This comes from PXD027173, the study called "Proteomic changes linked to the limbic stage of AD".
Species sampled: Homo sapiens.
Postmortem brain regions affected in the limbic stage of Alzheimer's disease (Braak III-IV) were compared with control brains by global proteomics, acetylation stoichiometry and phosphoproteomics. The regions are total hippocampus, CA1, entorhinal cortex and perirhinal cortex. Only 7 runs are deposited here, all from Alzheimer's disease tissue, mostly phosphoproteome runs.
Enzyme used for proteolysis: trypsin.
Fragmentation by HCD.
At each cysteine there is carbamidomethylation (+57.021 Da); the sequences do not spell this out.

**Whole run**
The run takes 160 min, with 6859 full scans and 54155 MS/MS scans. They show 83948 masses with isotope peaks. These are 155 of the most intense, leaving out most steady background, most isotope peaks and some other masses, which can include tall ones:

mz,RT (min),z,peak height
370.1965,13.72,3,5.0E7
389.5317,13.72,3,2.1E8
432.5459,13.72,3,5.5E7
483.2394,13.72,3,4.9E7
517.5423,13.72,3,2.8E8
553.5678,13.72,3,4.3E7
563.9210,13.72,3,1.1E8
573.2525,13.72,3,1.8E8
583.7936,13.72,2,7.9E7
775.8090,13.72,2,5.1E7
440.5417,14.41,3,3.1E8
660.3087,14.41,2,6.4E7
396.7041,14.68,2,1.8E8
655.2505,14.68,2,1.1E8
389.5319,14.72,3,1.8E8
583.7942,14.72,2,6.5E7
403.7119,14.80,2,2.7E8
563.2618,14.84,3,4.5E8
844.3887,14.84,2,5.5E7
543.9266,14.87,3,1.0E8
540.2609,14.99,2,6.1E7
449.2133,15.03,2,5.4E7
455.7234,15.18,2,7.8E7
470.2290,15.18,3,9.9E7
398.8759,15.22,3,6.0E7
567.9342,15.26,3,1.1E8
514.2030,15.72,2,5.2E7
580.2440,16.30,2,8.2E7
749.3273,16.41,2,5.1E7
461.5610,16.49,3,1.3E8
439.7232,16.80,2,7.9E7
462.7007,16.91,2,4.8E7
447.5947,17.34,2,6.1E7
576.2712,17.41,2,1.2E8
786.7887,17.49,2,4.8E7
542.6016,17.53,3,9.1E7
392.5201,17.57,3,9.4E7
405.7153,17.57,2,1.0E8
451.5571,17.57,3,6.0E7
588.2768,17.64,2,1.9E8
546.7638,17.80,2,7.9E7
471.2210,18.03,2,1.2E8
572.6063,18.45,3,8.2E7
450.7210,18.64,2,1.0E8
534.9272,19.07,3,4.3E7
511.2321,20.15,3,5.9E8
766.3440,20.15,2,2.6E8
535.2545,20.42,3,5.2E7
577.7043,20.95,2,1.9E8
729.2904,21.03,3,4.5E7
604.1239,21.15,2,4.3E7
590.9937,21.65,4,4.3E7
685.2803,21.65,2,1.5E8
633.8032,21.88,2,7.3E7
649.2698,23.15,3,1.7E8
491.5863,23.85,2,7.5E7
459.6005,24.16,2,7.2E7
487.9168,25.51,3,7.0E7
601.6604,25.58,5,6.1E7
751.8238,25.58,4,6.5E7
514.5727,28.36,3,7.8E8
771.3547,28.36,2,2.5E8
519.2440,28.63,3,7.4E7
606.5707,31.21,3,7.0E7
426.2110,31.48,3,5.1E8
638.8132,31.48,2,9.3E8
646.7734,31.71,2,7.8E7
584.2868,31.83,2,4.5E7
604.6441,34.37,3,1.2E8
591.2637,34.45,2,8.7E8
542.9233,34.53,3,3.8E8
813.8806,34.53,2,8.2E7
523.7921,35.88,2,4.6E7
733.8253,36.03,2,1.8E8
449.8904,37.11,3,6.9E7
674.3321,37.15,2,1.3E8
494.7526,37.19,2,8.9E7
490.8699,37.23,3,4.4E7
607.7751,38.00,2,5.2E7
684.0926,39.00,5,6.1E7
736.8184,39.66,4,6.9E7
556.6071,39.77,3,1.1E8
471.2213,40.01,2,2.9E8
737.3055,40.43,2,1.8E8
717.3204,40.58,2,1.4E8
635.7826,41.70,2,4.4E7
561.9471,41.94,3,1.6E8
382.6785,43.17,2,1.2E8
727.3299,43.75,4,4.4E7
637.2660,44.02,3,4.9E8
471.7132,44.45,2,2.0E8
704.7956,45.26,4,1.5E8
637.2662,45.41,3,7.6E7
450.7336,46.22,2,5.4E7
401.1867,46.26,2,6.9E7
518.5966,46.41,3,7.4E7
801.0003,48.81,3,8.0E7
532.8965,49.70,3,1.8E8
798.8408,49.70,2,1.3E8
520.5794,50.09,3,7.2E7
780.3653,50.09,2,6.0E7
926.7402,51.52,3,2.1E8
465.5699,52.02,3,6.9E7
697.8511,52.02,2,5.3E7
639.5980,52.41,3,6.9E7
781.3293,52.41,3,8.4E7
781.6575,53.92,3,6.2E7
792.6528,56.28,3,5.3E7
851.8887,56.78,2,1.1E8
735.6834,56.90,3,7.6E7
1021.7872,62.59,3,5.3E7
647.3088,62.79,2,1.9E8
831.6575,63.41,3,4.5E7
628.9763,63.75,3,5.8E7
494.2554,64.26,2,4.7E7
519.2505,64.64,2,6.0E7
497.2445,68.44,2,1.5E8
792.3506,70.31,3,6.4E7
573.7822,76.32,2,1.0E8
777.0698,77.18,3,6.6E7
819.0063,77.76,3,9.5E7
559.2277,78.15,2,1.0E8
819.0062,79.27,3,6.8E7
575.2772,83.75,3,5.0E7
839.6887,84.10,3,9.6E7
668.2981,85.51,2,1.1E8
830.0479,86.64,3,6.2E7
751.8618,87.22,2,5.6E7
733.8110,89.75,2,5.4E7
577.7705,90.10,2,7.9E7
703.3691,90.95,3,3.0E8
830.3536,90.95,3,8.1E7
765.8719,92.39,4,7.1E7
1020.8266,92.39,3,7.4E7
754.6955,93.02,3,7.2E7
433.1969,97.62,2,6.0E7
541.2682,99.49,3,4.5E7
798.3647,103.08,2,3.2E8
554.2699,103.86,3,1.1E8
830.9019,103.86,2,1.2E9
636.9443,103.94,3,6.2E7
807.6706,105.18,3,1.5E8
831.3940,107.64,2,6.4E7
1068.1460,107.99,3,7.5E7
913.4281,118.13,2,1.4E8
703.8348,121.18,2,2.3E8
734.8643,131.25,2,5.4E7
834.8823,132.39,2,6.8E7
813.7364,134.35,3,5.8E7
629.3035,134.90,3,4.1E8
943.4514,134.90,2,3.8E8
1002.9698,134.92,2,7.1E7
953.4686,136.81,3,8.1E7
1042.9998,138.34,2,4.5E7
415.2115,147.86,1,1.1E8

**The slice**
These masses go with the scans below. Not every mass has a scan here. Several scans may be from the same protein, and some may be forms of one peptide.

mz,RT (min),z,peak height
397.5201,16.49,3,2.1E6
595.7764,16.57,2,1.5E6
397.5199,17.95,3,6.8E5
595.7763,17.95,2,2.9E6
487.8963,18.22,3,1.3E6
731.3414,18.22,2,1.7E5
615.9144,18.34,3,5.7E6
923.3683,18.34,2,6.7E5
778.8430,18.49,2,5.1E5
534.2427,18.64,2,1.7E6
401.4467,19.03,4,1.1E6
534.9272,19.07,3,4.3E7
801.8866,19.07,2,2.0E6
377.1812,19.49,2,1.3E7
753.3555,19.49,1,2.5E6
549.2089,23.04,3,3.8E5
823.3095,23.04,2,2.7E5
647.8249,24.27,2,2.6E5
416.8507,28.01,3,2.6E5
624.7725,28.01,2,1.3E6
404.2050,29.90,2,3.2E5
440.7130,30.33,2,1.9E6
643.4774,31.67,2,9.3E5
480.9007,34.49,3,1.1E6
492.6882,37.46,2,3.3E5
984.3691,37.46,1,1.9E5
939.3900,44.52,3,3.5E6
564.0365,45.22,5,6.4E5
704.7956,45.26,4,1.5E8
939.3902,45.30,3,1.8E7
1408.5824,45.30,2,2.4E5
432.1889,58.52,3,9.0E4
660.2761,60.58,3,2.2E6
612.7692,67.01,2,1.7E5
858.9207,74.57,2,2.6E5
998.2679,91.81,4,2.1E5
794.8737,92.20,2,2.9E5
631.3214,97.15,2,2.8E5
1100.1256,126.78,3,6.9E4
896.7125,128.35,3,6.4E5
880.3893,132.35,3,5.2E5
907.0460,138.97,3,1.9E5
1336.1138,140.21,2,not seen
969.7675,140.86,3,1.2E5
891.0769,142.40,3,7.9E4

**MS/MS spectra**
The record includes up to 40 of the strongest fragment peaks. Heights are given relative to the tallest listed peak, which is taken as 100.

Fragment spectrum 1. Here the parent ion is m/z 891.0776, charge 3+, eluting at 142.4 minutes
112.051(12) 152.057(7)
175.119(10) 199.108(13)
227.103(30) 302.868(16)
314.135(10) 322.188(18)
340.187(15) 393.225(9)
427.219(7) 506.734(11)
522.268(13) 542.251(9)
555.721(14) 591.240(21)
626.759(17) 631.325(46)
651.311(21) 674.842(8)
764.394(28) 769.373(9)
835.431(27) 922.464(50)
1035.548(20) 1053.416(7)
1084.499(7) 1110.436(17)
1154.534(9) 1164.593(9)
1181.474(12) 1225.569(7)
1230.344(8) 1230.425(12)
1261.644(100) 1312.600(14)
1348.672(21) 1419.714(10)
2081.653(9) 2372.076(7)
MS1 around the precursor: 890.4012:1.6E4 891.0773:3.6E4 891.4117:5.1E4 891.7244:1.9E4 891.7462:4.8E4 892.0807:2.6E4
Peaks accounted for: y1 at 175.119; y2 at 322.188; y3 at 393.225; y4 at 522.268; y5 at 651.311; y6 at 764.394; y7 at 835.431; y8 at 922.464; y9 at 1035.548; y10 at 1164.593; y11 at 1261.644; y11^2+ at 631.325; y12 at 1348.672; y12^2+ at 674.842; y13 at 1419.714; b10 at 1053.416; b11 at 1110.436; b12 at 1181.474; b8-H3PO4 at 769.373; b13-H3PO4 at 1154.534; b14-H3PO4 at 1225.569; b15-H3PO4 at 1312.600; int PE-CO at 199.108; int PE at 227.103; int SPE at 314.135; int PEL at 340.187; int SPEL at 427.219
Candidate peptides:
#1 LS[Phospho]LESEGAGEGAAASPELSALEEAFR, tentative, 55%
#2 LSLES[Phospho]EGAGEGAAASPELSALEEAFR, tentative, 45%
The fragments leave the site open.

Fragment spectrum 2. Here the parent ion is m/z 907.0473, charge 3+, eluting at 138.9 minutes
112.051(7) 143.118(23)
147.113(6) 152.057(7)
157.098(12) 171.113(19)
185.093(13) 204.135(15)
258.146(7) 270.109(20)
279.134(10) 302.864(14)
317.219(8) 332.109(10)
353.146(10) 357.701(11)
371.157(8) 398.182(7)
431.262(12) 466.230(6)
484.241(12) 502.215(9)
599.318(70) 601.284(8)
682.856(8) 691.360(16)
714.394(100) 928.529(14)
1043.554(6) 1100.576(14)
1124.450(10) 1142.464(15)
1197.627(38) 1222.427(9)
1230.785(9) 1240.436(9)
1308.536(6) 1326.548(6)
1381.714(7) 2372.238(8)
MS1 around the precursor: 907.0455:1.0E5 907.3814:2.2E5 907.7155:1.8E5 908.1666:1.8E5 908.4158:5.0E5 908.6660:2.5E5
Peaks accounted for: y1 at 147.113; y2 at 204.135; y3 at 317.219; y4 at 431.262; y6 at 714.394; y6^2+ at 357.701; y8 at 928.529; y9 at 1043.554; y10 at 1100.576; y11 at 1197.627; y11^2+ at 599.318; y13 at 1381.714; y13^2+ at 691.360; b2 at 171.113; b3 at 258.146; b5 at 502.215; b6 at 601.284; b13-H3PO4 at 1240.436; a2 at 143.118; int SP-CO at 157.098; int SP at 185.093; int PGD at 270.109; int SED at 332.109; int PGDT at 371.157; int PWN at 398.182; int PGDTL at 484.241
Candidate peptides:
#1 AVSEDVS[Phospho]N[Deamidated]GS[Phospho]SGSPSPGDTLPWNLGK, fair, 75%
#2 none of these, speculative, 25%

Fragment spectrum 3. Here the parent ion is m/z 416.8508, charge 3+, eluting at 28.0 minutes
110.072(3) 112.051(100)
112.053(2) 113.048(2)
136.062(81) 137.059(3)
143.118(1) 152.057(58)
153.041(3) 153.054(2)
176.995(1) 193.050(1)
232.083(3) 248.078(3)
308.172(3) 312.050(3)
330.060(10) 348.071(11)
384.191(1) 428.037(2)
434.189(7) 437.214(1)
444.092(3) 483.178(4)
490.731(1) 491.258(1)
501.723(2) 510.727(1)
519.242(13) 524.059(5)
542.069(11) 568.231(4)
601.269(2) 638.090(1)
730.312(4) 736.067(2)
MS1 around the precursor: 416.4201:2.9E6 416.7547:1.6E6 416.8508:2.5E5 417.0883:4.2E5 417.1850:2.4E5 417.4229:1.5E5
Peaks accounted for: y7^2+ at 483.178; y9^2+ at 568.231; y5-H3PO4 at 601.269; y6-H3PO4 at 730.312; y7-H3PO4^2+ at 434.189; y8-H3PO4^2+ at 490.731; y9-H3PO4^2+ at 519.242; a2 at 143.118; p-H3PO4^3+ at 384.191; immonium H at 110.072
Candidate peptides:
#1 LGIHEDS[Phospho]QNR, good, 90%

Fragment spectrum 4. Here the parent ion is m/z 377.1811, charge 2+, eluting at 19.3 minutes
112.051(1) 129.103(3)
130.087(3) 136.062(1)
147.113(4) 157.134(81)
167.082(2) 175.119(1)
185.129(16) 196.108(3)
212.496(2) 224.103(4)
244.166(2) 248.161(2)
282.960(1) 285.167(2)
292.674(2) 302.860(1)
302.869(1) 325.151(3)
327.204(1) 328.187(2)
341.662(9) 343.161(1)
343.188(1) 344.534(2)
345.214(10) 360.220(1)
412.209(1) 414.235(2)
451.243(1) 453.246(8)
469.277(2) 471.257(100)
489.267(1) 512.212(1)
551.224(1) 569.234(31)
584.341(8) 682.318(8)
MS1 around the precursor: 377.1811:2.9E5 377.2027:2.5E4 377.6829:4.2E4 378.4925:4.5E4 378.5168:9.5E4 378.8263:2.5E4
Peaks accounted for: y1 at 147.113; y2 at 248.161; y3 at 345.214; y4 at 512.212; y5 at 569.234; y6 at 682.318; y6^2+ at 341.662; b2 at 185.129; y1-H2O at 129.103; y1-NH3 at 130.087; y3-H2O at 327.204; y4-H3PO4 at 414.235; y5-H3PO4 at 471.257; y5-H2O at 551.224; y6-H3PO4 at 584.341; y6-H3PO4^2+ at 292.674; a2 at 157.134
Candidate peptides:
#1 ALGS[Phospho]PTK, firm, 99%

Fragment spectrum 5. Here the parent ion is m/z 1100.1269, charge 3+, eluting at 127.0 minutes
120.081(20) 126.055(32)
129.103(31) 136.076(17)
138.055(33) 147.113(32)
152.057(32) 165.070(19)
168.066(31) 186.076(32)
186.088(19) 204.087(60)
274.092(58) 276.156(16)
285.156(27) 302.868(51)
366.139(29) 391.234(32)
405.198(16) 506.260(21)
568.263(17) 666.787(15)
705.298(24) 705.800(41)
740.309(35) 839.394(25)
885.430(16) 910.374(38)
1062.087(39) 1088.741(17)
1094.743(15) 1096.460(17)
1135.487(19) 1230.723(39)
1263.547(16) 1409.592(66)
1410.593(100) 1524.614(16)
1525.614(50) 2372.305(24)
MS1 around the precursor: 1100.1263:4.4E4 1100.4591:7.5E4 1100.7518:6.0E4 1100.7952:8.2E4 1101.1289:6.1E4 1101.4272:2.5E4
Peaks accounted for: y1 at 147.113; y3 at 391.234; y4 at 506.260; y9 at 1096.460; y12 at 1409.592; y12^2+ at 705.298; y13 at 1524.614; b7 at 910.374; b9 at 1135.487; b10 at 1263.547; y1-H2O at 129.103; b11-H2O^2+ at 666.787; immonium F at 120.081; immonium Y at 136.076; y12^2+ isotope at 705.800; y12 isotope at 1410.593
Candidate peptides:
#1 M[Oxidation]QES[Phospho]PKLPQQSYNFDPDTCDESVDPFK, good, 90%

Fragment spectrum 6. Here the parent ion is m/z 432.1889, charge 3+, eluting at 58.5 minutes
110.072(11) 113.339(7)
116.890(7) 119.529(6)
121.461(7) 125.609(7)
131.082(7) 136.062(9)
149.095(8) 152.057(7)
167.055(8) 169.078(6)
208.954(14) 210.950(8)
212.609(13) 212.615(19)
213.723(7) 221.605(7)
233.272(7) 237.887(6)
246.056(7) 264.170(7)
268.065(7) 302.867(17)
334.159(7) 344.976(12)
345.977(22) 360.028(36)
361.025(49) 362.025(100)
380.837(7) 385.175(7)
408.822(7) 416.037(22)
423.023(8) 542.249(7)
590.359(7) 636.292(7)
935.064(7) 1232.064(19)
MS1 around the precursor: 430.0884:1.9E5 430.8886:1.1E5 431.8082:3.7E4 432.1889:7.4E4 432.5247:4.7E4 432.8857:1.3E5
Peaks accounted for: none
Candidate peptides: unknown

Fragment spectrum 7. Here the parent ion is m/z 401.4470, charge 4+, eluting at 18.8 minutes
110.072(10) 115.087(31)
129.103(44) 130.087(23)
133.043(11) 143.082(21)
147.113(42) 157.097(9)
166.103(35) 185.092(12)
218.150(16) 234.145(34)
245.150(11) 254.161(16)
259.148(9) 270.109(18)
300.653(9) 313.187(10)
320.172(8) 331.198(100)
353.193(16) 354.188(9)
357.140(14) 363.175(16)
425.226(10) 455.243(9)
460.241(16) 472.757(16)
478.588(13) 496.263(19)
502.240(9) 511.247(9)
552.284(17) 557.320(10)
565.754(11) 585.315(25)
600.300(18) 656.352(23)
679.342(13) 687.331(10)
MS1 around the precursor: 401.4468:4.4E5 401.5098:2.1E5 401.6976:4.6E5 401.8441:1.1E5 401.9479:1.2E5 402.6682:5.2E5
Peaks accounted for: y1 at 147.113; y2 at 234.145; y3 at 331.198; y3^2+ at 166.103; y6 at 600.300; y6^2+ at 300.653; y7 at 687.331; y14^3+ at 511.247; b2 at 143.082; b9^2+ at 502.240; y1-H2O at 129.103; y1-NH3 at 130.087; y3-H2O at 313.187; y3-H2O^2+ at 157.097; b5-H3PO4 at 496.263; a2 at 115.087; int SP at 185.092; int PGD at 270.109; int SPGD at 357.140
Candidate peptides:
#1 AANRT[Phospho]PPKSPGDPSK, firm, 98%

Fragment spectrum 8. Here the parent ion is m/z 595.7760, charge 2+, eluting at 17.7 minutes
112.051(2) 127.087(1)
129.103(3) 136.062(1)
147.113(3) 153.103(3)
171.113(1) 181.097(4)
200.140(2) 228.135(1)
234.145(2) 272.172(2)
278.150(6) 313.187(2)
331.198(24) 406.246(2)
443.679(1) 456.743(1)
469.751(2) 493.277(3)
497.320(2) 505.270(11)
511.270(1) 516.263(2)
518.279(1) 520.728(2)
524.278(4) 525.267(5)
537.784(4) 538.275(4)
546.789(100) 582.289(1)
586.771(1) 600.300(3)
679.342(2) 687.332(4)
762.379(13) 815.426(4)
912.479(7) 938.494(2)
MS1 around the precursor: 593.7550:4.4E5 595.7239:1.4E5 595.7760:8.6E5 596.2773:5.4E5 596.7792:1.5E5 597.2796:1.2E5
Against scan 7, the neutral mass is about 412.22 Da lighter. Shared peaks include that scan's y1, y2, y3, y6 and y7.
Peaks accounted for: y1 at 147.113; y2 at 234.145; y3 at 331.198; y6 at 600.300; y7 at 687.332; y8 at 815.426; y9 at 912.479; y9^2+ at 456.743; y10^2+ at 505.270; y1-H2O at 129.103; y3-H2O at 313.187; y6-H2O at 582.289; b2-H3PO4 at 181.097; b3-H3PO4 at 278.150; b4-H3PO4 at 406.246; b5-H3PO4 at 493.277; b8-H3PO4 at 762.379; p-H3PO4^2+ at 546.789; p-H2O^2+ at 586.771
Candidate peptides:
#1 T[Phospho]PPKSPGDPSK, firm, 99%

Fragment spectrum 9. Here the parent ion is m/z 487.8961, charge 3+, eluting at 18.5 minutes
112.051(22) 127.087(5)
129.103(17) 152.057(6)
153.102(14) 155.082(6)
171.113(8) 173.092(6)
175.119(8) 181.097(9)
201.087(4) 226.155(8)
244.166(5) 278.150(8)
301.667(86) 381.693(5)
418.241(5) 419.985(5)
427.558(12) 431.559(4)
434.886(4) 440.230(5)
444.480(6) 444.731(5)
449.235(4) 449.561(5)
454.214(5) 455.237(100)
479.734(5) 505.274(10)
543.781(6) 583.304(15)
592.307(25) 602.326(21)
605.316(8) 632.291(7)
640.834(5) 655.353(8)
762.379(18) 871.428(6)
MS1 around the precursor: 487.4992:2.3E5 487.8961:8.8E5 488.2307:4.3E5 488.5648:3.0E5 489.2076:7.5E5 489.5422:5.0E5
Against scan 8, this peptide measures about 271.13 Da heavier. Moved by the same mass, divided by the ion's charge: that scan's y1 to 418.241 (y3 here), y2 to 505.274 (y4 here), y3 to 602.326 (y5 here), y6 to 871.428 (y8 here), y9^2+ to 592.307 (y11^2+ here).
Peaks accounted for: y1 at 175.119; y3 at 418.241; y4 at 505.274; y5 at 602.326; y5^2+ at 301.667; y8 at 871.428; y9^2+ at 479.734; y10^2+ at 543.781; y11^2+ at 592.307; y12^2+ at 640.834; y12^3+ at 427.558; y11-H2O^2+ at 583.304; b2-H3PO4 at 181.097; b3-H3PO4 at 278.150; b8-H3PO4 at 762.379; b8-H3PO4^2+ at 381.693; p-H3PO4^3+ at 455.237; int PG-CO at 127.087; int PG at 155.082; int PK at 226.155
Candidate peptides:
#1 T[Phospho]PPKSPGDPSKDR, firm, 99%

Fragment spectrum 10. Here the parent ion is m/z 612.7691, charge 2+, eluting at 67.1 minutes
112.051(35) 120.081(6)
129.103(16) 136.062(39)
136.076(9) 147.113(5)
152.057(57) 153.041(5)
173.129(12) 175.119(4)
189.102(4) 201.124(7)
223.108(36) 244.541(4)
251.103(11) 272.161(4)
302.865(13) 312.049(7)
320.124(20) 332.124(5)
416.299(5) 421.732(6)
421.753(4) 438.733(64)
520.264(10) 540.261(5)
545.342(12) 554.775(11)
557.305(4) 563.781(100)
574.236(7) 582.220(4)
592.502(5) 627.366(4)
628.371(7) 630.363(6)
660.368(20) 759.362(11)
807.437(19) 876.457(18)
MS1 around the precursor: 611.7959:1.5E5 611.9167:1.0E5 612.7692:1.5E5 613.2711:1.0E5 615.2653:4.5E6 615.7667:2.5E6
Peaks accounted for: y1 at 147.113; y3 at 416.299; y4 at 545.342; y5 at 660.368; y6 at 807.437; b2 at 251.103; y1-H2O at 129.103; y7-H3PO4 at 876.457; y7-H3PO4^2+ at 438.733; y8-H3PO4^2+ at 520.264; b3-H3PO4 at 320.124; b5-H3PO4 at 582.220; a2 at 223.108; p-H3PO4^2+ at 563.781; immonium F at 120.081; immonium Y at 136.076
Candidate peptides:
#1 SYS[Phospho]FDEIRK, firm, 99%

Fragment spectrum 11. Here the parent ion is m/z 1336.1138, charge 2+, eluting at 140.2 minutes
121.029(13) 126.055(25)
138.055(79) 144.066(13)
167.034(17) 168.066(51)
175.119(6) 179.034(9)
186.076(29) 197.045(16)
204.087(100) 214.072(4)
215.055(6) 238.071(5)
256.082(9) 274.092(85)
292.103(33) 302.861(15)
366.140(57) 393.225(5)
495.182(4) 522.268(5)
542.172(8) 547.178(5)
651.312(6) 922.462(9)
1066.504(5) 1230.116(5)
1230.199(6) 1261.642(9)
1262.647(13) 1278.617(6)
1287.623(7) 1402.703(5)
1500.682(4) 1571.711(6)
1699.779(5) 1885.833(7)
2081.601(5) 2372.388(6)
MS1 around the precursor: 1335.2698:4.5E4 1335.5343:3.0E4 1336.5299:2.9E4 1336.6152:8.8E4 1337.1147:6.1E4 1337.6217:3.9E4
Peaks accounted for: y1 at 175.119; y3 at 393.225; y4 at 522.268; y5 at 651.312; y8 at 922.462; y11 at 1261.642; y11 isotope at 1262.647
Candidate peptides:
#1 LSLESEGAGEGAAAS[Phospho]PELSALEEAFR, tentative, 55%
#2 none of these, tentative, 45%

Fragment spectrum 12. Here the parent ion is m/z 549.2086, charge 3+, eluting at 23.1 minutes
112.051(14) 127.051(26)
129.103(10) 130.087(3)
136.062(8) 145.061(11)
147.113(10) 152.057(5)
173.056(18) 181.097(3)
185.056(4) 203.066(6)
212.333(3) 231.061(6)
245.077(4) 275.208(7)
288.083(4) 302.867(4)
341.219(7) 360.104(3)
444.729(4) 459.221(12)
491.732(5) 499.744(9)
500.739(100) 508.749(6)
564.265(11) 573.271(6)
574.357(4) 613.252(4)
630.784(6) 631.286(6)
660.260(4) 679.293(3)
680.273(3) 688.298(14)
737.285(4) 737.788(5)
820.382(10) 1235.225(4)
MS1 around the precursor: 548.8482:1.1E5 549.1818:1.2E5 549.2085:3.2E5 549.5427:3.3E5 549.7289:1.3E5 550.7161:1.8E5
Peaks accounted for: y1 at 147.113; y2 at 275.208; y5 at 574.357; y12^2+ at 737.285; b2 at 173.056; b3 at 288.083; y1-H2O at 129.103; y1-NH3 at 130.087; y9-H3PO4^2+ at 508.749; y10-H3PO4^2+ at 573.271; y10-H2O^2+ at 613.252; y11-H3PO4^2+ at 630.784; y12-H3PO4^2+ at 688.298; a2 at 145.061; int DDE at 360.104; y11-H3PO4^2+ isotope at 631.286; y12^2+ isotope at 737.788
Candidate peptides:
#1 GDDDEES[Phospho]DEEAVKK, firm, 99%

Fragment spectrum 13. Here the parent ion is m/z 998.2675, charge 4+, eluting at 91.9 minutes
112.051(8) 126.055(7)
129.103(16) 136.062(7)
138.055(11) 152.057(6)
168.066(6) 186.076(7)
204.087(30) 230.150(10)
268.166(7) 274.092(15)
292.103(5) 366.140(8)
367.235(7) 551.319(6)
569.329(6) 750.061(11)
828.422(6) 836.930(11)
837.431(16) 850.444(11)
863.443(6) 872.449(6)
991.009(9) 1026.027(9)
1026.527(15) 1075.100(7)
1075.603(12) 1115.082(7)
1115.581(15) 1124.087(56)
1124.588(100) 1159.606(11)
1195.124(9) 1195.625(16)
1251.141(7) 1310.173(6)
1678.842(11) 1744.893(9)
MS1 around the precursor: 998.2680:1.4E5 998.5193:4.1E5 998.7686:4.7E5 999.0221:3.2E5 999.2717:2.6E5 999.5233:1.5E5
Peaks accounted for: y7 at 850.444; y16 at 1678.842; y20^2+ at 1026.027; y22^2+ at 1124.087; y23^2+ at 1159.606; y24^2+ at 1195.124; b2 at 230.150; b17^2+ at 836.930; b18^2+ at 872.449; y1-H2O at 129.103; y22-H3PO4^2+ at 1075.100; y22-H2O^2+ at 1115.082; y22-NH3^2+ at 1115.581; b17-NH3^2+ at 828.422; b18-H2O^2+ at 863.443; int APV at 268.166; int PVAV at 367.235; int PLASVT at 569.329; b17^2+ isotope at 837.431; y20^2+ isotope at 1026.527; y22-H3PO4^2+ isotope at 1075.603; y22^2+ isotope at 1124.588; y24^2+ isotope at 1195.625
Candidate peptides:
#1 TKPLASVTNANTSSTQAAPVAVTTPTVSSGQATPTS[Phospho]PIKK, tentative, 50%
#2 none of these, tentative, 50%

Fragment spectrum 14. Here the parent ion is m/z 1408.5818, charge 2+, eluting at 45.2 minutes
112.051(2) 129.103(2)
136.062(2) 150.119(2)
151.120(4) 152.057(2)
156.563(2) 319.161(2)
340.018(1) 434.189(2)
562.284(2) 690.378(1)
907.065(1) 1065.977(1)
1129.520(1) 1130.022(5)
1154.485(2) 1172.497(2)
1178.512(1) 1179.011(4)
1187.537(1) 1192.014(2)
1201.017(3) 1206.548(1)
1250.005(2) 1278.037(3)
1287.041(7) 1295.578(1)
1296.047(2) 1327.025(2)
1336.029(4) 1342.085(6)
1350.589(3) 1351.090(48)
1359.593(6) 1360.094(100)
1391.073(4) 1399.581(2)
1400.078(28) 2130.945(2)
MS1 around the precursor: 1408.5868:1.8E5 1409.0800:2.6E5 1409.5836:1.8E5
Peaks accounted for: y3 at 319.161; y4 at 434.189; y5 at 562.284; y6 at 690.378; y10 at 1206.548; y20^2+ at 1178.512; b10 at 1172.497; y1-H2O at 129.103; y20-H3PO4^2+ at 1129.520; b10-H2O at 1154.485; b23-NH3^2+ at 1327.025; p-H3PO4^2+ at 1359.593; p-H2O^2+ at 1399.581; p-NH3^2+ at 1400.078; y20^2+ isotope at 1179.011
Candidate peptides:
#1 ESEDKPEIEDVGS[Phospho]DEEEEKKDGDK, good, 90%

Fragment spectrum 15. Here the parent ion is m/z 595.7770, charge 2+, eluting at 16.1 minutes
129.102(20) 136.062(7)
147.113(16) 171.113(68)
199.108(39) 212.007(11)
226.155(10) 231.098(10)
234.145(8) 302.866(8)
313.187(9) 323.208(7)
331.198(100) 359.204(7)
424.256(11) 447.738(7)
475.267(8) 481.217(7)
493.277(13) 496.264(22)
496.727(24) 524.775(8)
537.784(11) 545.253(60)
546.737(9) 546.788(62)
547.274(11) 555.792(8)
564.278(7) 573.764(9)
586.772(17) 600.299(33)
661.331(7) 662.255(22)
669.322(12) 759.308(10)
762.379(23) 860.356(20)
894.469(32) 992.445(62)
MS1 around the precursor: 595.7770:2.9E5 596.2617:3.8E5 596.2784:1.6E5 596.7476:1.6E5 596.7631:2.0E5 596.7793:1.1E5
Same precursor as scan 8, but 2 min earlier. A modification may sit on another residue here, which would move the fragments between the two sites. Recurring here: scan 8's y1, y2, y3 and y6.
Peaks accounted for: y1 at 147.113; y2 at 234.145; y3 at 331.198; y6 at 600.299; y9 at 992.445; y9^2+ at 496.727; y10^2+ at 545.253; b2 at 199.108; b4 at 424.256; b8 at 860.356; y1-H2O at 129.102; y3-H2O at 313.187; y7-H3PO4 at 669.322; y9-H3PO4 at 894.469; y9-H3PO4^2+ at 447.738; y10-H3PO4^2+ at 496.264; b5-H3PO4 at 493.277; b8-H3PO4 at 762.379; a2 at 171.113; p-H3PO4^2+ at 546.788; p-H2O^2+ at 586.772; int PK at 226.155; int PPK at 323.208; int PKS[Phospho]PGD at 662.255
Candidate peptides:
#1 TPPKS[Phospho]PGDPSK, firm, 99%

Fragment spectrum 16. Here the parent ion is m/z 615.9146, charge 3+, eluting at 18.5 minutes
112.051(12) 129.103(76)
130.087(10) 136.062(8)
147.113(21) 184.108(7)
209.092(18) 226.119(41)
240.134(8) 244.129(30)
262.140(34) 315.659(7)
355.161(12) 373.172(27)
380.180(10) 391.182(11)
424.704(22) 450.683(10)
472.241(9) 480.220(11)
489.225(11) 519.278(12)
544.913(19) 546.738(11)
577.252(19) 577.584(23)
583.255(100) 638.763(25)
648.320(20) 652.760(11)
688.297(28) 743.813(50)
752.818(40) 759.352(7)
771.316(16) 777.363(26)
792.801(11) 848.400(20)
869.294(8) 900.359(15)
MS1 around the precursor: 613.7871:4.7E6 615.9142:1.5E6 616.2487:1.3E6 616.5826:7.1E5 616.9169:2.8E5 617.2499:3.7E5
Peaks accounted for: y1 at 147.113; y2 at 262.140; y3 at 391.182; y4 at 519.278; y5 at 648.320; y6 at 777.363; y7 at 848.400; y7^2+ at 424.704; y8^2+ at 489.225; y9^2+ at 546.738; b2 at 244.129; b3 at 373.172; b4 at 472.241; b7 at 869.294; b13^2+ at 792.801; y1-H2O at 129.103; y1-NH3 at 130.087; y5-H2O^2+ at 315.659; y6-H2O at 759.352; y6-H2O^2+ at 380.180; y8-H2O^2+ at 480.220; y11-H3PO4^2+ at 638.763; y12-H3PO4^2+ at 688.297; y13-H3PO4^2+ at 752.818; b2-H2O at 226.119; b3-H2O at 355.161; b7-H3PO4 at 771.316; b8-H3PO4 at 900.359; b8-H3PO4^2+ at 450.683; b13-H3PO4^2+ at 743.813; p-H3PO4^3+ at 583.255
Candidate peptides:
#1 DKEVS[Phospho]DDEAEEKEDK, firm, 99%

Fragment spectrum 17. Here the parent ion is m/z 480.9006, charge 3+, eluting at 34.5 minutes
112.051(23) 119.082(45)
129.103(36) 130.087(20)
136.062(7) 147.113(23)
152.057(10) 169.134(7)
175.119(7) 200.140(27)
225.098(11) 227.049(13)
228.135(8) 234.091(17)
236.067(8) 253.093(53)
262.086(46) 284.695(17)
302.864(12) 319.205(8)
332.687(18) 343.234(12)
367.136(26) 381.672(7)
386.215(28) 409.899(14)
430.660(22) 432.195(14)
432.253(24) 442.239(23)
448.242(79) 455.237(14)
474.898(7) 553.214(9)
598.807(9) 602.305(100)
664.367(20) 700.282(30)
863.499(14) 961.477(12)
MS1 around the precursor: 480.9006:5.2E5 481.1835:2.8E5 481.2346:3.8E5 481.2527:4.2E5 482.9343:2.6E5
Peaks accounted for: y1 at 147.113; y3 at 343.234; y5^2+ at 284.695; y8 at 961.477; b2 at 253.093; b3 at 367.136; y1-H2O at 129.103; y1-NH3 at 130.087; y6-H3PO4^2+ at 319.205; y8-H3PO4 at 863.499; y8-H3PO4^2+ at 432.253; b11-H3PO4^2+ at 598.807; a2 at 225.098; p-H3PO4^3+ at 448.242; p-H2O^3+ at 474.898
Candidate peptides:
#1 DHNIPES[Phospho]PKPVK, firm, 99%

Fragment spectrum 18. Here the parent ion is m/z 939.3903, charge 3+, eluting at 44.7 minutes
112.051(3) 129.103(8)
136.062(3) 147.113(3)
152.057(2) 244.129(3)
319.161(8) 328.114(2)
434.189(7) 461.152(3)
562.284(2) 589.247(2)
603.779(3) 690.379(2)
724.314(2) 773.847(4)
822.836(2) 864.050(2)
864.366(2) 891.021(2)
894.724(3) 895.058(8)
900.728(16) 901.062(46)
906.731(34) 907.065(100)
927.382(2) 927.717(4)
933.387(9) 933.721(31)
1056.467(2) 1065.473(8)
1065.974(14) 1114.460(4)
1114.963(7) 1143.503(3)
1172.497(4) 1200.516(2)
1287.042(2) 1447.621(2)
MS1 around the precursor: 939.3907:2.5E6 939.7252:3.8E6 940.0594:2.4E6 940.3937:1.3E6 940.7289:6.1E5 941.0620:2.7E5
Same neutral mass as scan 14, at another charge. The peaks in common include that scan's b10, y3, y4, y5 and y6.
Peaks accounted for: y1 at 147.113; y3 at 319.161; y4 at 434.189; y5 at 562.284; y6 at 690.379; y10^2+ at 603.779; y14^2+ at 822.836; y19^2+ at 1114.460; b4 at 461.152; b5 at 589.247; b10 at 1172.497; y1-H2O at 129.103; y2-H2O at 244.129; y13-H3PO4 at 1447.621; y13-H3PO4^2+ at 724.314; y14-H3PO4^2+ at 773.847; y19-H3PO4^2+ at 1065.473; b3-H2O at 328.114; b21-H3PO4^2+ at 1200.516; p-H3PO4^3+ at 906.731; p-H2O^3+ at 933.387; p-NH3^3+ at 933.721; p-H3PO4^3+ isotope at 907.065; y19-H3PO4^2+ isotope at 1065.974; y19^2+ isotope at 1114.963
Candidate peptides:
#1 ESEDKPEIEDVGS[Phospho]DEEEEKKDGDK, good, 90%

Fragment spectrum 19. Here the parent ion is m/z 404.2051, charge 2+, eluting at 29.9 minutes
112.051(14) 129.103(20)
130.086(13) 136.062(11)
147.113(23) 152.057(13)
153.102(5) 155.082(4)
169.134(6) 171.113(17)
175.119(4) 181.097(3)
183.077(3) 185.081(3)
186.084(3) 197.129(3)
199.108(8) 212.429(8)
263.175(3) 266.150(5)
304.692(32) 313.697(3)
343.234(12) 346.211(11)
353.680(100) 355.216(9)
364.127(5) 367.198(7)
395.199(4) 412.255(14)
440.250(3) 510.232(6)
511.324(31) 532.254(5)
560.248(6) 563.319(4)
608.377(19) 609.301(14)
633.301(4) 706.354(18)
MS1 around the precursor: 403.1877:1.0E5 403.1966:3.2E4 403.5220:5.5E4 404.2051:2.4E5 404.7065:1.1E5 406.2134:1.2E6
Peaks accounted for: y1 at 147.113; y3 at 343.234; y4 at 510.232; y5 at 609.301; y6 at 706.354; y6^2+ at 353.680; b2 at 199.108; y1-H2O at 129.103; y1-NH3 at 130.086; y4-H3PO4 at 412.255; y5-H3PO4 at 511.324; y6-H3PO4 at 608.377; y6-H3PO4^2+ at 304.692; b2-H2O at 181.097; b4-H3PO4 at 367.198; b6-H3PO4 at 563.319; a2 at 171.113; p-H3PO4^2+ at 355.216; p-H2O^2+ at 395.199; int PV-CO at 169.134; int PV at 197.129; int PVS[Phospho] at 364.127; int PVS[Phospho]PV at 560.248
Candidate peptides:
#1 TPVS[Phospho]PVK, firm, 99%

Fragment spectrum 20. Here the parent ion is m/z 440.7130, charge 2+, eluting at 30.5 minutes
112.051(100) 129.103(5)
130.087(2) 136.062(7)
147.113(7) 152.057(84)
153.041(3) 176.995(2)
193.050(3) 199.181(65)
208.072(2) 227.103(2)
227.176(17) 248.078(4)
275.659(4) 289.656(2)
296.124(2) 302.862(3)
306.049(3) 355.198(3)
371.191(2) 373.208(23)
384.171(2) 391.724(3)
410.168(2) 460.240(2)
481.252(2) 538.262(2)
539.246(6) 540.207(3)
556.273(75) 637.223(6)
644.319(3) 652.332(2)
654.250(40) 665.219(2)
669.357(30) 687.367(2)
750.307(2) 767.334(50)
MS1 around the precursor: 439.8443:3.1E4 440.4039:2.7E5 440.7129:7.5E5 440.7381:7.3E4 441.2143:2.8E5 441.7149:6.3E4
Peaks accounted for: y1 at 147.113; y6 at 654.250; y7 at 767.334; y7^2+ at 384.171; b2 at 227.176; y1-H2O at 129.103; y1-NH3 at 130.087; y6-H3PO4 at 556.273; y6-NH3 at 637.223; y7-H3PO4 at 669.357; y7-NH3 at 750.307; a2 at 199.181; p-H3PO4^2+ at 391.724
Candidate peptides:
#1 LLAGPS[Phospho]DK, tentative, 55%
#2 LLGEGS[Phospho]PK, speculative, 10%
#3 none of these, speculative, 35%
Another sequence also explains some of the peaks.

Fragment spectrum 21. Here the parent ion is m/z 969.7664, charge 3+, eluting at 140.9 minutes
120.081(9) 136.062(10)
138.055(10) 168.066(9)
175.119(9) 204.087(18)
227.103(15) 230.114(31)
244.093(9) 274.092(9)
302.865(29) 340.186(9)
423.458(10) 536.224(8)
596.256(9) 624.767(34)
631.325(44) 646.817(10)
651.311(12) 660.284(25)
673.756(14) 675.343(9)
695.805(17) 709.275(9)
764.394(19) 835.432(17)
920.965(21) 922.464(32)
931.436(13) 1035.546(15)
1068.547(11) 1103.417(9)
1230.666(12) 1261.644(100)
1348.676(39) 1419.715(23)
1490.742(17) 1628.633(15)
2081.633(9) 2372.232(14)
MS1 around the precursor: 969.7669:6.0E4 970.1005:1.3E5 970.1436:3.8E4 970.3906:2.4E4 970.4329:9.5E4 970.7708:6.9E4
Peaks accounted for: y1 at 175.119; y5 at 651.311; y6 at 764.394; y7 at 835.432; y8 at 922.464; y9 at 1035.546; y11 at 1261.644; y11^2+ at 631.325; y12 at 1348.676; y13 at 1419.715; y14 at 1490.742; b9 at 1103.417; b12^2+ at 673.756; b13^2+ at 709.275; b11-H3PO4^2+ at 596.256; b12-H3PO4^2+ at 624.767; b13-H3PO4^2+ at 660.284; b14-H3PO4^2+ at 695.805; b16-H2O at 1628.633; int PE at 227.103; int AAS at 230.114; int GEG at 244.093; int PEL at 340.186; immonium F at 120.081
Candidate peptides:
#1 RLS[Phospho]LES[Phospho]EGAGEGAAASPELSALEEAFR, firm, 99%

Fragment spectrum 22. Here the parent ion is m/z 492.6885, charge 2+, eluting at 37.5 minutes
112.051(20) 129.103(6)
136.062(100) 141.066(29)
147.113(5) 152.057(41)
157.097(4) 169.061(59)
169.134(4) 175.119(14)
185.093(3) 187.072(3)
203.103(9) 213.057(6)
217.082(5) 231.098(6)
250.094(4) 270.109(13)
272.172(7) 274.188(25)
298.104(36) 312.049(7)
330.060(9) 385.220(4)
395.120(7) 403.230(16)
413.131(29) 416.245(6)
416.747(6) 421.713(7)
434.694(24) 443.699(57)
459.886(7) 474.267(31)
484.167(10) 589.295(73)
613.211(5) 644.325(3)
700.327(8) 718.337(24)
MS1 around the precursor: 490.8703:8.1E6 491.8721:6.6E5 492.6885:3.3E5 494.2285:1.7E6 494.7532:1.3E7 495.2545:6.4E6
Peaks accounted for: y1 at 175.119; y2 at 274.188; y3 at 403.230; y4 at 474.267; y5 at 589.295; y6 at 718.337; y3-H2O at 385.220; y6-H2O at 700.327; b2-H3PO4 at 169.061; b3-H3PO4 at 298.104; b4-H3PO4 at 413.131; b6-H3PO4 at 613.211; p-H3PO4^2+ at 443.699; int GE at 187.072
Candidate peptides:
#1 [Acetyl]-S[Phospho]GEDAEVR, firm, 99%

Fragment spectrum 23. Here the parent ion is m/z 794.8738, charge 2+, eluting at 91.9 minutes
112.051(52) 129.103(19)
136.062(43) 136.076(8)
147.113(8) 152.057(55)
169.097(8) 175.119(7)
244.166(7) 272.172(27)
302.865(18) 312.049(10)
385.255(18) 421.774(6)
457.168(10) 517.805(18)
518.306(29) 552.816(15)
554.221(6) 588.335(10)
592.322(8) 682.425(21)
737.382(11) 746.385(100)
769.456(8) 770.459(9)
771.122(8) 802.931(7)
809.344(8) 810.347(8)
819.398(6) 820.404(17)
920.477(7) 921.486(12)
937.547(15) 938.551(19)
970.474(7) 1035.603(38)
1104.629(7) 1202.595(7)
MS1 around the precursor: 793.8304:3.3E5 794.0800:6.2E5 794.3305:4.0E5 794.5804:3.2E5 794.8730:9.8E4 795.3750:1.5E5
Peaks accounted for: y1 at 175.119; y2 at 272.172; y3 at 385.255; y6 at 682.425; y7 at 769.456; y9 at 937.547; y10^2+ at 517.805; b6-H3PO4 at 457.168; b7-H3PO4 at 554.221; b10-H3PO4 at 809.344; b10-H3PO4 isotope at 810.347
Candidate peptides:
#1 GSDGAS[Phospho]PPASPSIIPR, good, 85%
#2 none of these, speculative, 15%

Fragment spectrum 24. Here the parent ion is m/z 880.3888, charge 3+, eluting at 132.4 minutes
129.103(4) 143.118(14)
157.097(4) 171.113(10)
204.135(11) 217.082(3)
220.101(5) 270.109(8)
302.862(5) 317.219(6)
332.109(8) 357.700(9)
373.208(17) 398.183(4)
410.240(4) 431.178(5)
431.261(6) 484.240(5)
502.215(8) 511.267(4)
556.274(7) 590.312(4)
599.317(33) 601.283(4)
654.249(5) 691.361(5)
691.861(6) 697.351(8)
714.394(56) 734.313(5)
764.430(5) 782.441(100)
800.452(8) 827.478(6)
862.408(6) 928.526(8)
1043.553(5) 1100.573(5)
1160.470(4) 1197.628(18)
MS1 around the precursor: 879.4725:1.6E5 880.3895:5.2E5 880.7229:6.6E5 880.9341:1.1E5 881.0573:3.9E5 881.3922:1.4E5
Peaks accounted for: y2 at 204.135; y3 at 317.219; y4 at 431.261; y6 at 714.394; y6^2+ at 357.700; y7 at 827.478; y8 at 928.526; y9 at 1043.553; y10 at 1100.573; y11 at 1197.628; y11^2+ at 599.317; y13^2+ at 691.361; b2 at 171.113; b5 at 502.215; b6 at 601.283; y1-H2O at 129.103; y11-H2O^2+ at 590.312; b13-H3PO4 at 1160.470; a2 at 143.118; int SE at 217.082; int PGD at 270.109; int SED at 332.109; int PWN at 398.183; int VSED at 431.178; int PGDTL at 484.240; int LPWN at 511.267; y13^2+ isotope at 691.861
Candidate peptides:
#1 AVSEDVSN[Deamidated]GS[Phospho]SGSPSPGDTLPWNLGK, good, 90%

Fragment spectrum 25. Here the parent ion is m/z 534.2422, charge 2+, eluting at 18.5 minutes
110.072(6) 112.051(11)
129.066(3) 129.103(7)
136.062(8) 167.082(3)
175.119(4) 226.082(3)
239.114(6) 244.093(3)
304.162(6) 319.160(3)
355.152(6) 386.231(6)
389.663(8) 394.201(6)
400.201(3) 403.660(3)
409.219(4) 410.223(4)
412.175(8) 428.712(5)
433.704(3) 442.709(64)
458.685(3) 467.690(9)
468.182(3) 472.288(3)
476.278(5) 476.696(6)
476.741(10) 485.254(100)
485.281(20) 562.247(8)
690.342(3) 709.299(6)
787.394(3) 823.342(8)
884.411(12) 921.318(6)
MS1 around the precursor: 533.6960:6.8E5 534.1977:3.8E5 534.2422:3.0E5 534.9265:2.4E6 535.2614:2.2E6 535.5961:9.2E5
Peaks accounted for: y1 at 175.119; y2 at 304.162; y4 at 562.247; y5 at 690.342; y6 at 787.394; y6^2+ at 394.201; y7-H3PO4^2+ at 428.712; p-H3PO4^2+ at 485.254
Candidate peptides:
#1 IS[Phospho]PKEEER, firm, 99%

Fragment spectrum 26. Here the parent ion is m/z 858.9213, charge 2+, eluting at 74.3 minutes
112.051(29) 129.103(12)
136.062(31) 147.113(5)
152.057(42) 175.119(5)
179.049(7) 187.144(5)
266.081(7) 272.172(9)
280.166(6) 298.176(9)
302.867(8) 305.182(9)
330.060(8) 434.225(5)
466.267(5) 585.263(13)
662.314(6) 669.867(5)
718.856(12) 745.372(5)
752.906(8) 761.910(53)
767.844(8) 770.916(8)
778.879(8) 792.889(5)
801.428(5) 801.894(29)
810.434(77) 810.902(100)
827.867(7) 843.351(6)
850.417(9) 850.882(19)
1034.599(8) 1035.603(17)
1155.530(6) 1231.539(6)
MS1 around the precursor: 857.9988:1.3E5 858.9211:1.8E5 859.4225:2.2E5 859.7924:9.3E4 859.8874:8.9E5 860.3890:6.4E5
Peaks accounted for: y1 at 175.119; y2 at 272.172; y10 at 1034.599; b7-H3PO4 at 585.263; p-NH3^2+ at 850.417
Candidate peptides:
#1 KGSDGAS[Phospho]PPASPSIIPR, tentative, 50%
#2 KGS[Phospho]DGASPPASPSIIPR, speculative, 10%
#3 none of these, tentative, 40%
The fragments leave the site open.

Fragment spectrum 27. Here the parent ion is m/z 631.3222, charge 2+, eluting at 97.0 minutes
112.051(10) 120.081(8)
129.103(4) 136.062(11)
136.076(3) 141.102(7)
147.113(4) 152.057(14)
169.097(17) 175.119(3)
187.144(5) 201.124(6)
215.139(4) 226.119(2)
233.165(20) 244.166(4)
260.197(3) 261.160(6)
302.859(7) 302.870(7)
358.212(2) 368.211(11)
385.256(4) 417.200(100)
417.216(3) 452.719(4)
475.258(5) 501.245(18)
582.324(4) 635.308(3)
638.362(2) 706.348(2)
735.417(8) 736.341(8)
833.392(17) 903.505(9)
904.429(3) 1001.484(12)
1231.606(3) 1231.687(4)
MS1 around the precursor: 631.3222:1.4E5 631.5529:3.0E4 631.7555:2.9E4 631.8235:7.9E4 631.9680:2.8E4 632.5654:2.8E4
Peaks accounted for: y1 at 175.119; y3 at 385.256; y6 at 736.341; y7 at 833.392; y7^2+ at 417.200; y8 at 904.429; y8^2+ at 452.719; y9 at 1001.484; y9^2+ at 501.245; b2 at 261.160; b3 at 358.212; y6-H3PO4 at 638.362; y7-H3PO4 at 735.417; y7-H3PO4^2+ at 368.211; y9-H3PO4 at 903.505; a2 at 233.165; int PA-CO at 141.102; int PA at 169.097; immonium F at 120.081
Candidate peptides:
#1 FIPAPPSS[Phospho]PLR, fair, 80%
#2 FIPAPPS[Phospho]SPLR, speculative, 15%
The fragments leave the site open.

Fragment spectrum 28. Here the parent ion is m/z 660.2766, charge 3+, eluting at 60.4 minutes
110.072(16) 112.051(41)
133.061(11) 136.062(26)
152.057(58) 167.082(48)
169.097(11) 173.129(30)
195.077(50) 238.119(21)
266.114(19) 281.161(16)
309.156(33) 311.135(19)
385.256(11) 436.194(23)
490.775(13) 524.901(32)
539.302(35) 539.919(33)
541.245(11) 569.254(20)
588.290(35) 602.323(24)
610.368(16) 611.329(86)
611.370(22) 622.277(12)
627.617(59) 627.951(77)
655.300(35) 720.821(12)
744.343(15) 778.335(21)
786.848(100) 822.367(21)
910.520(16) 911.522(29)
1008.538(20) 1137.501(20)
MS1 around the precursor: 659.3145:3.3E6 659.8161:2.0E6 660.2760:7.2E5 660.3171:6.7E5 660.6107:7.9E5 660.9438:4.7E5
Peaks accounted for: none
Candidate peptides: no reliable match

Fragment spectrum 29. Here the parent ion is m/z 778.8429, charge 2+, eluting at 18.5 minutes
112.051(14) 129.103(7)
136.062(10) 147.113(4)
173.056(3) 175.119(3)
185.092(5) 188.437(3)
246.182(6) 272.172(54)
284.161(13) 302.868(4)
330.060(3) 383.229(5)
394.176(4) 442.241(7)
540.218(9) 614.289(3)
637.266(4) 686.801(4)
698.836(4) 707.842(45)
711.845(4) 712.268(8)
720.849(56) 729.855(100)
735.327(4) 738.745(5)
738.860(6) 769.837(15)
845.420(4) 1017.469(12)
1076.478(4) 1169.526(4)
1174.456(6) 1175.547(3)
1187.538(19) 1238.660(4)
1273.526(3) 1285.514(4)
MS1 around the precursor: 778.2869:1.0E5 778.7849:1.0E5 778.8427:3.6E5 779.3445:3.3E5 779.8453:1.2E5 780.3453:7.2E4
Peaks accounted for: none
Candidate peptides: unknown

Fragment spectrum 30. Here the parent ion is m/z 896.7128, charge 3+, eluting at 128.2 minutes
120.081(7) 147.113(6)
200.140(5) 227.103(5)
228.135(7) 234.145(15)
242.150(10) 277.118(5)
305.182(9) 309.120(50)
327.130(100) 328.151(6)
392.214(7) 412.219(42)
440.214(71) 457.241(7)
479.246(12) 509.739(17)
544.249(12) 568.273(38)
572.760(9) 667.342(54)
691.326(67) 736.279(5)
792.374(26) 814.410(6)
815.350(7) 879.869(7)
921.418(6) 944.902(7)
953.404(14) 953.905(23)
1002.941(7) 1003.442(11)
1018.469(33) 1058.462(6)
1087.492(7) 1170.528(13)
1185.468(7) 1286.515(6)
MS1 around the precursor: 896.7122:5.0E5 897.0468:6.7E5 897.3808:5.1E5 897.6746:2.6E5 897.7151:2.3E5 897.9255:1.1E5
Peaks accounted for: y1 at 147.113; y2 at 234.145; y3 at 305.182; y4 at 392.214; y5 at 479.246; y7 at 691.326; y8 at 792.374; y9 at 921.418; y10 at 1018.469; y10^2+ at 509.739; y11 at 1185.468; y12 at 1286.515; b3 at 327.130; b4 at 440.214; b5 at 568.273; b6 at 667.342; b7 at 814.410; y11-H3PO4 at 1087.492; y11-H3PO4^2+ at 544.249; b3-H2O at 309.120; a4 at 412.219; int QV-CO at 200.140; int PE at 227.103; int QV at 228.135; int QI at 242.150; int FE at 277.118; int PET at 328.151; int SQIQ at 457.241; immonium F at 120.081
Candidate peptides:
#1 [Gln->pyro-Glu]-QSQIQVFEDGADTTS[Phospho]PETPDSSASK, firm, 99%

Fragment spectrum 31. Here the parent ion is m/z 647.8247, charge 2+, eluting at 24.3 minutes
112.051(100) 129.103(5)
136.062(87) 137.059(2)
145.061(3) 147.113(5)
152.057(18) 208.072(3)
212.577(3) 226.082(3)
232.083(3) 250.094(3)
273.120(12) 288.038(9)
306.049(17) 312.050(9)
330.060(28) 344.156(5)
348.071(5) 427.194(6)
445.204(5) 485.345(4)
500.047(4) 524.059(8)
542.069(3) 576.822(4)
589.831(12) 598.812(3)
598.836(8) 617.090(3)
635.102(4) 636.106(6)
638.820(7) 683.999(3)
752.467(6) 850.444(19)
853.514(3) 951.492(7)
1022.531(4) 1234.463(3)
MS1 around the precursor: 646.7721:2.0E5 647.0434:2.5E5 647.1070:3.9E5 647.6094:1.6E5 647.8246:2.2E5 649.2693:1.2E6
Peaks accounted for: y1 at 147.113; y4 at 485.345; y7 at 850.444; y8 at 951.492; y9 at 1022.531; b2 at 145.061; b3 at 273.120; b4 at 344.156; b5 at 445.204; y1-H2O at 129.103; y7-H3PO4 at 752.467; y8-H3PO4 at 853.514; b5-H2O at 427.194; p-H3PO4^2+ at 598.836; p-H2O^2+ at 638.820
Candidate peptides:
#1 SGQATPTS[Phospho]PIKK, good, 85%
#2 SGQATPT[Phospho]SPIKK, speculative, 15%
The fragments leave the site open.

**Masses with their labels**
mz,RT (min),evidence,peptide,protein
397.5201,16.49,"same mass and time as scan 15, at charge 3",TPPKS[Phospho]PGDPSK,TPPP
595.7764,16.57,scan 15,TPPKS[Phospho]PGDPSK,TPPP
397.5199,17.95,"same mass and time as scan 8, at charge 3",T[Phospho]PPKSPGDPSK,TPPP
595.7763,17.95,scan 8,T[Phospho]PPKSPGDPSK,TPPP
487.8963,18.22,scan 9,T[Phospho]PPKSPGDPSKDR,TPPP
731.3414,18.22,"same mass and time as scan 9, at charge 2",T[Phospho]PPKSPGDPSKDR,TPPP
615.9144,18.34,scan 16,DKEVS[Phospho]DDEAEEKEDK,HSP90AA1
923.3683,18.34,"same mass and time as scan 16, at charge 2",DKEVS[Phospho]DDEAEEKEDK,HSP90AA1
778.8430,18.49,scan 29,unknown,-
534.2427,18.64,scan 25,IS[Phospho]PKEEER,PPP1R12A
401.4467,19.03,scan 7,AANRT[Phospho]PPKSPGDPSK,TPPP
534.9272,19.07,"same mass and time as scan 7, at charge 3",AANRT[Phospho]PPKSPGDPSK,TPPP
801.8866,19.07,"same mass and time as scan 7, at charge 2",AANRT[Phospho]PPKSPGDPSK,TPPP
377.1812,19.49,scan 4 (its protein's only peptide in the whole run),ALGS[Phospho]PTK,NANS (rests on one peptide)
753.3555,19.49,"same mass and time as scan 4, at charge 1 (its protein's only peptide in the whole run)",ALGS[Phospho]PTK,NANS (rests on one peptide)
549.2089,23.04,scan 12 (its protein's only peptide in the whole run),GDDDEES[Phospho]DEEAVKK,PRPF3 (rests on one peptide)
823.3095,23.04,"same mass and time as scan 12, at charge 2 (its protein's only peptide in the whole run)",GDDDEES[Phospho]DEEAVKK,PRPF3 (rests on one peptide)
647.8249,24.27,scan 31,SGQATPTS[Phospho]PIKK (site uncertain),PPP1R12A
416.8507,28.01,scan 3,LGIHEDS[Phospho]QNR,HSP90AA1
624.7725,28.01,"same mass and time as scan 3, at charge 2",LGIHEDS[Phospho]QNR,HSP90AA1
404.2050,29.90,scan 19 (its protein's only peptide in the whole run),TPVS[Phospho]PVK,RPS6KB1 (or a close relative) (rests on one peptide)
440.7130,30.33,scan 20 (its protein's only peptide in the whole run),LLAGPS[Phospho]DK (uncertain),"RASSF1, if the peptide is right (rests on one peptide)"
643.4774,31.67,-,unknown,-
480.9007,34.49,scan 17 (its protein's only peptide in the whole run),DHNIPES[Phospho]PKPVK,MYH10 (rests on one peptide)
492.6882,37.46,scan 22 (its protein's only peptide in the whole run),[Acetyl]-S[Phospho]GEDAEVR,PLEC (or a close relative) (rests on one peptide)
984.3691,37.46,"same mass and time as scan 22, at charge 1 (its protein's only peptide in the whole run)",[Acetyl]-S[Phospho]GEDAEVR,PLEC (or a close relative) (rests on one peptide)
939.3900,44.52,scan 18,ESEDKPEIEDVGS[Phospho]DEEEEKKDGDK,HSP90AA1
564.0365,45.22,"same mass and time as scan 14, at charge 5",ESEDKPEIEDVGS[Phospho]DEEEEKKDGDK,HSP90AA1
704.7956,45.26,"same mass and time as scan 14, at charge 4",ESEDKPEIEDVGS[Phospho]DEEEEKKDGDK,HSP90AA1
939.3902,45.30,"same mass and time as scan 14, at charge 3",ESEDKPEIEDVGS[Phospho]DEEEEKKDGDK,HSP90AA1
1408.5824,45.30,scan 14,ESEDKPEIEDVGS[Phospho]DEEEEKKDGDK,HSP90AA1
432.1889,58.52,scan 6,unknown,-
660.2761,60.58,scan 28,unknown,-
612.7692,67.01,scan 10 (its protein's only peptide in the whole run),SYS[Phospho]FDEIRK,NAMPT (rests on one peptide)
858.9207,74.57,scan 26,KGSDGAS[Phospho]PPASPSIIPR (only a guess),"MAP3K10, if the peptide is right"
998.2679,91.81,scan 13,TKPLASVTNANTSSTQAAPVAVTTPTVSSGQATPTS[Phospho]PIKK (uncertain),"PPP1R12A, if the peptide is right"
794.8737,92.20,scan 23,GSDGAS[Phospho]PPASPSIIPR,MAP3K10
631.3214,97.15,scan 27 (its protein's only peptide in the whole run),FIPAPPSS[Phospho]PLR (site uncertain),CNOT10 (rests on one peptide)
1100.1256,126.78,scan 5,M[Oxidation]QES[Phospho]PKLPQQSYNFDPDTCDESVDPFK,TACC2
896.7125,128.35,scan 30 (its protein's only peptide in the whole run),[Gln->pyro-Glu]-QSQIQVFEDGADTTS[Phospho]PETPDSSASK,DCTN1 (rests on one peptide)
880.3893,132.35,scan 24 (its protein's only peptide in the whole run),AVSEDVSN[Deamidated]GS[Phospho]SGSPSPGDTLPWNLGK,PLEC (or a close relative) (rests on one peptide)
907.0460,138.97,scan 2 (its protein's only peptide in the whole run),AVSEDVS[Phospho]N[Deamidated]GS[Phospho]SGSPSPGDTLPWNLGK (uncertain),"PLEC (or a close relative), if the peptide is right (rests on one peptide)"
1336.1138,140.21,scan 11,LSLESEGAGEGAAAS[Phospho]PELSALEEAFR (uncertain),"TPPP, if the peptide is right"
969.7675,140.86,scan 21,RLS[Phospho]LES[Phospho]EGAGEGAAASPELSALEEAFR,TPPP
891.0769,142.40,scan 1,LS[Phospho]LESEGAGEGAAASPELSALEEAFR (site uncertain),TPPP

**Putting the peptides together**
- Scans 1, 7, 8, 9, 15 and 21: 5 peptides of Tubulin polymerization-promoting protein (TPPP, O94811). These scans cover residues 10-26 and 30-56 of its 219 residues. Scan 11 may belong here too.
- Scans 3, 14, 16 and 18: 3 peptides of Heat shock protein HSP 90-alpha (HSP90AA1, P07900). These scans cover residues 227-241, 251-274 and 447-456 of its 732 residues.
- Scans 22 and 24: 2 peptides of Isoform 2 of Plectin (PLEC, Q15149-2). These scans cover residues 2-35 of its 4574 residues. Each could also come from a close relative. Scan 2 may belong here too.
- Scans 25 and 31: 2 peptides of Protein phosphatase 1 regulatory subunit 12A (PPP1R12A, O14974). These scans cover residues 402-413 and 421-428 of its 1030 residues. Scan 13 may belong here too.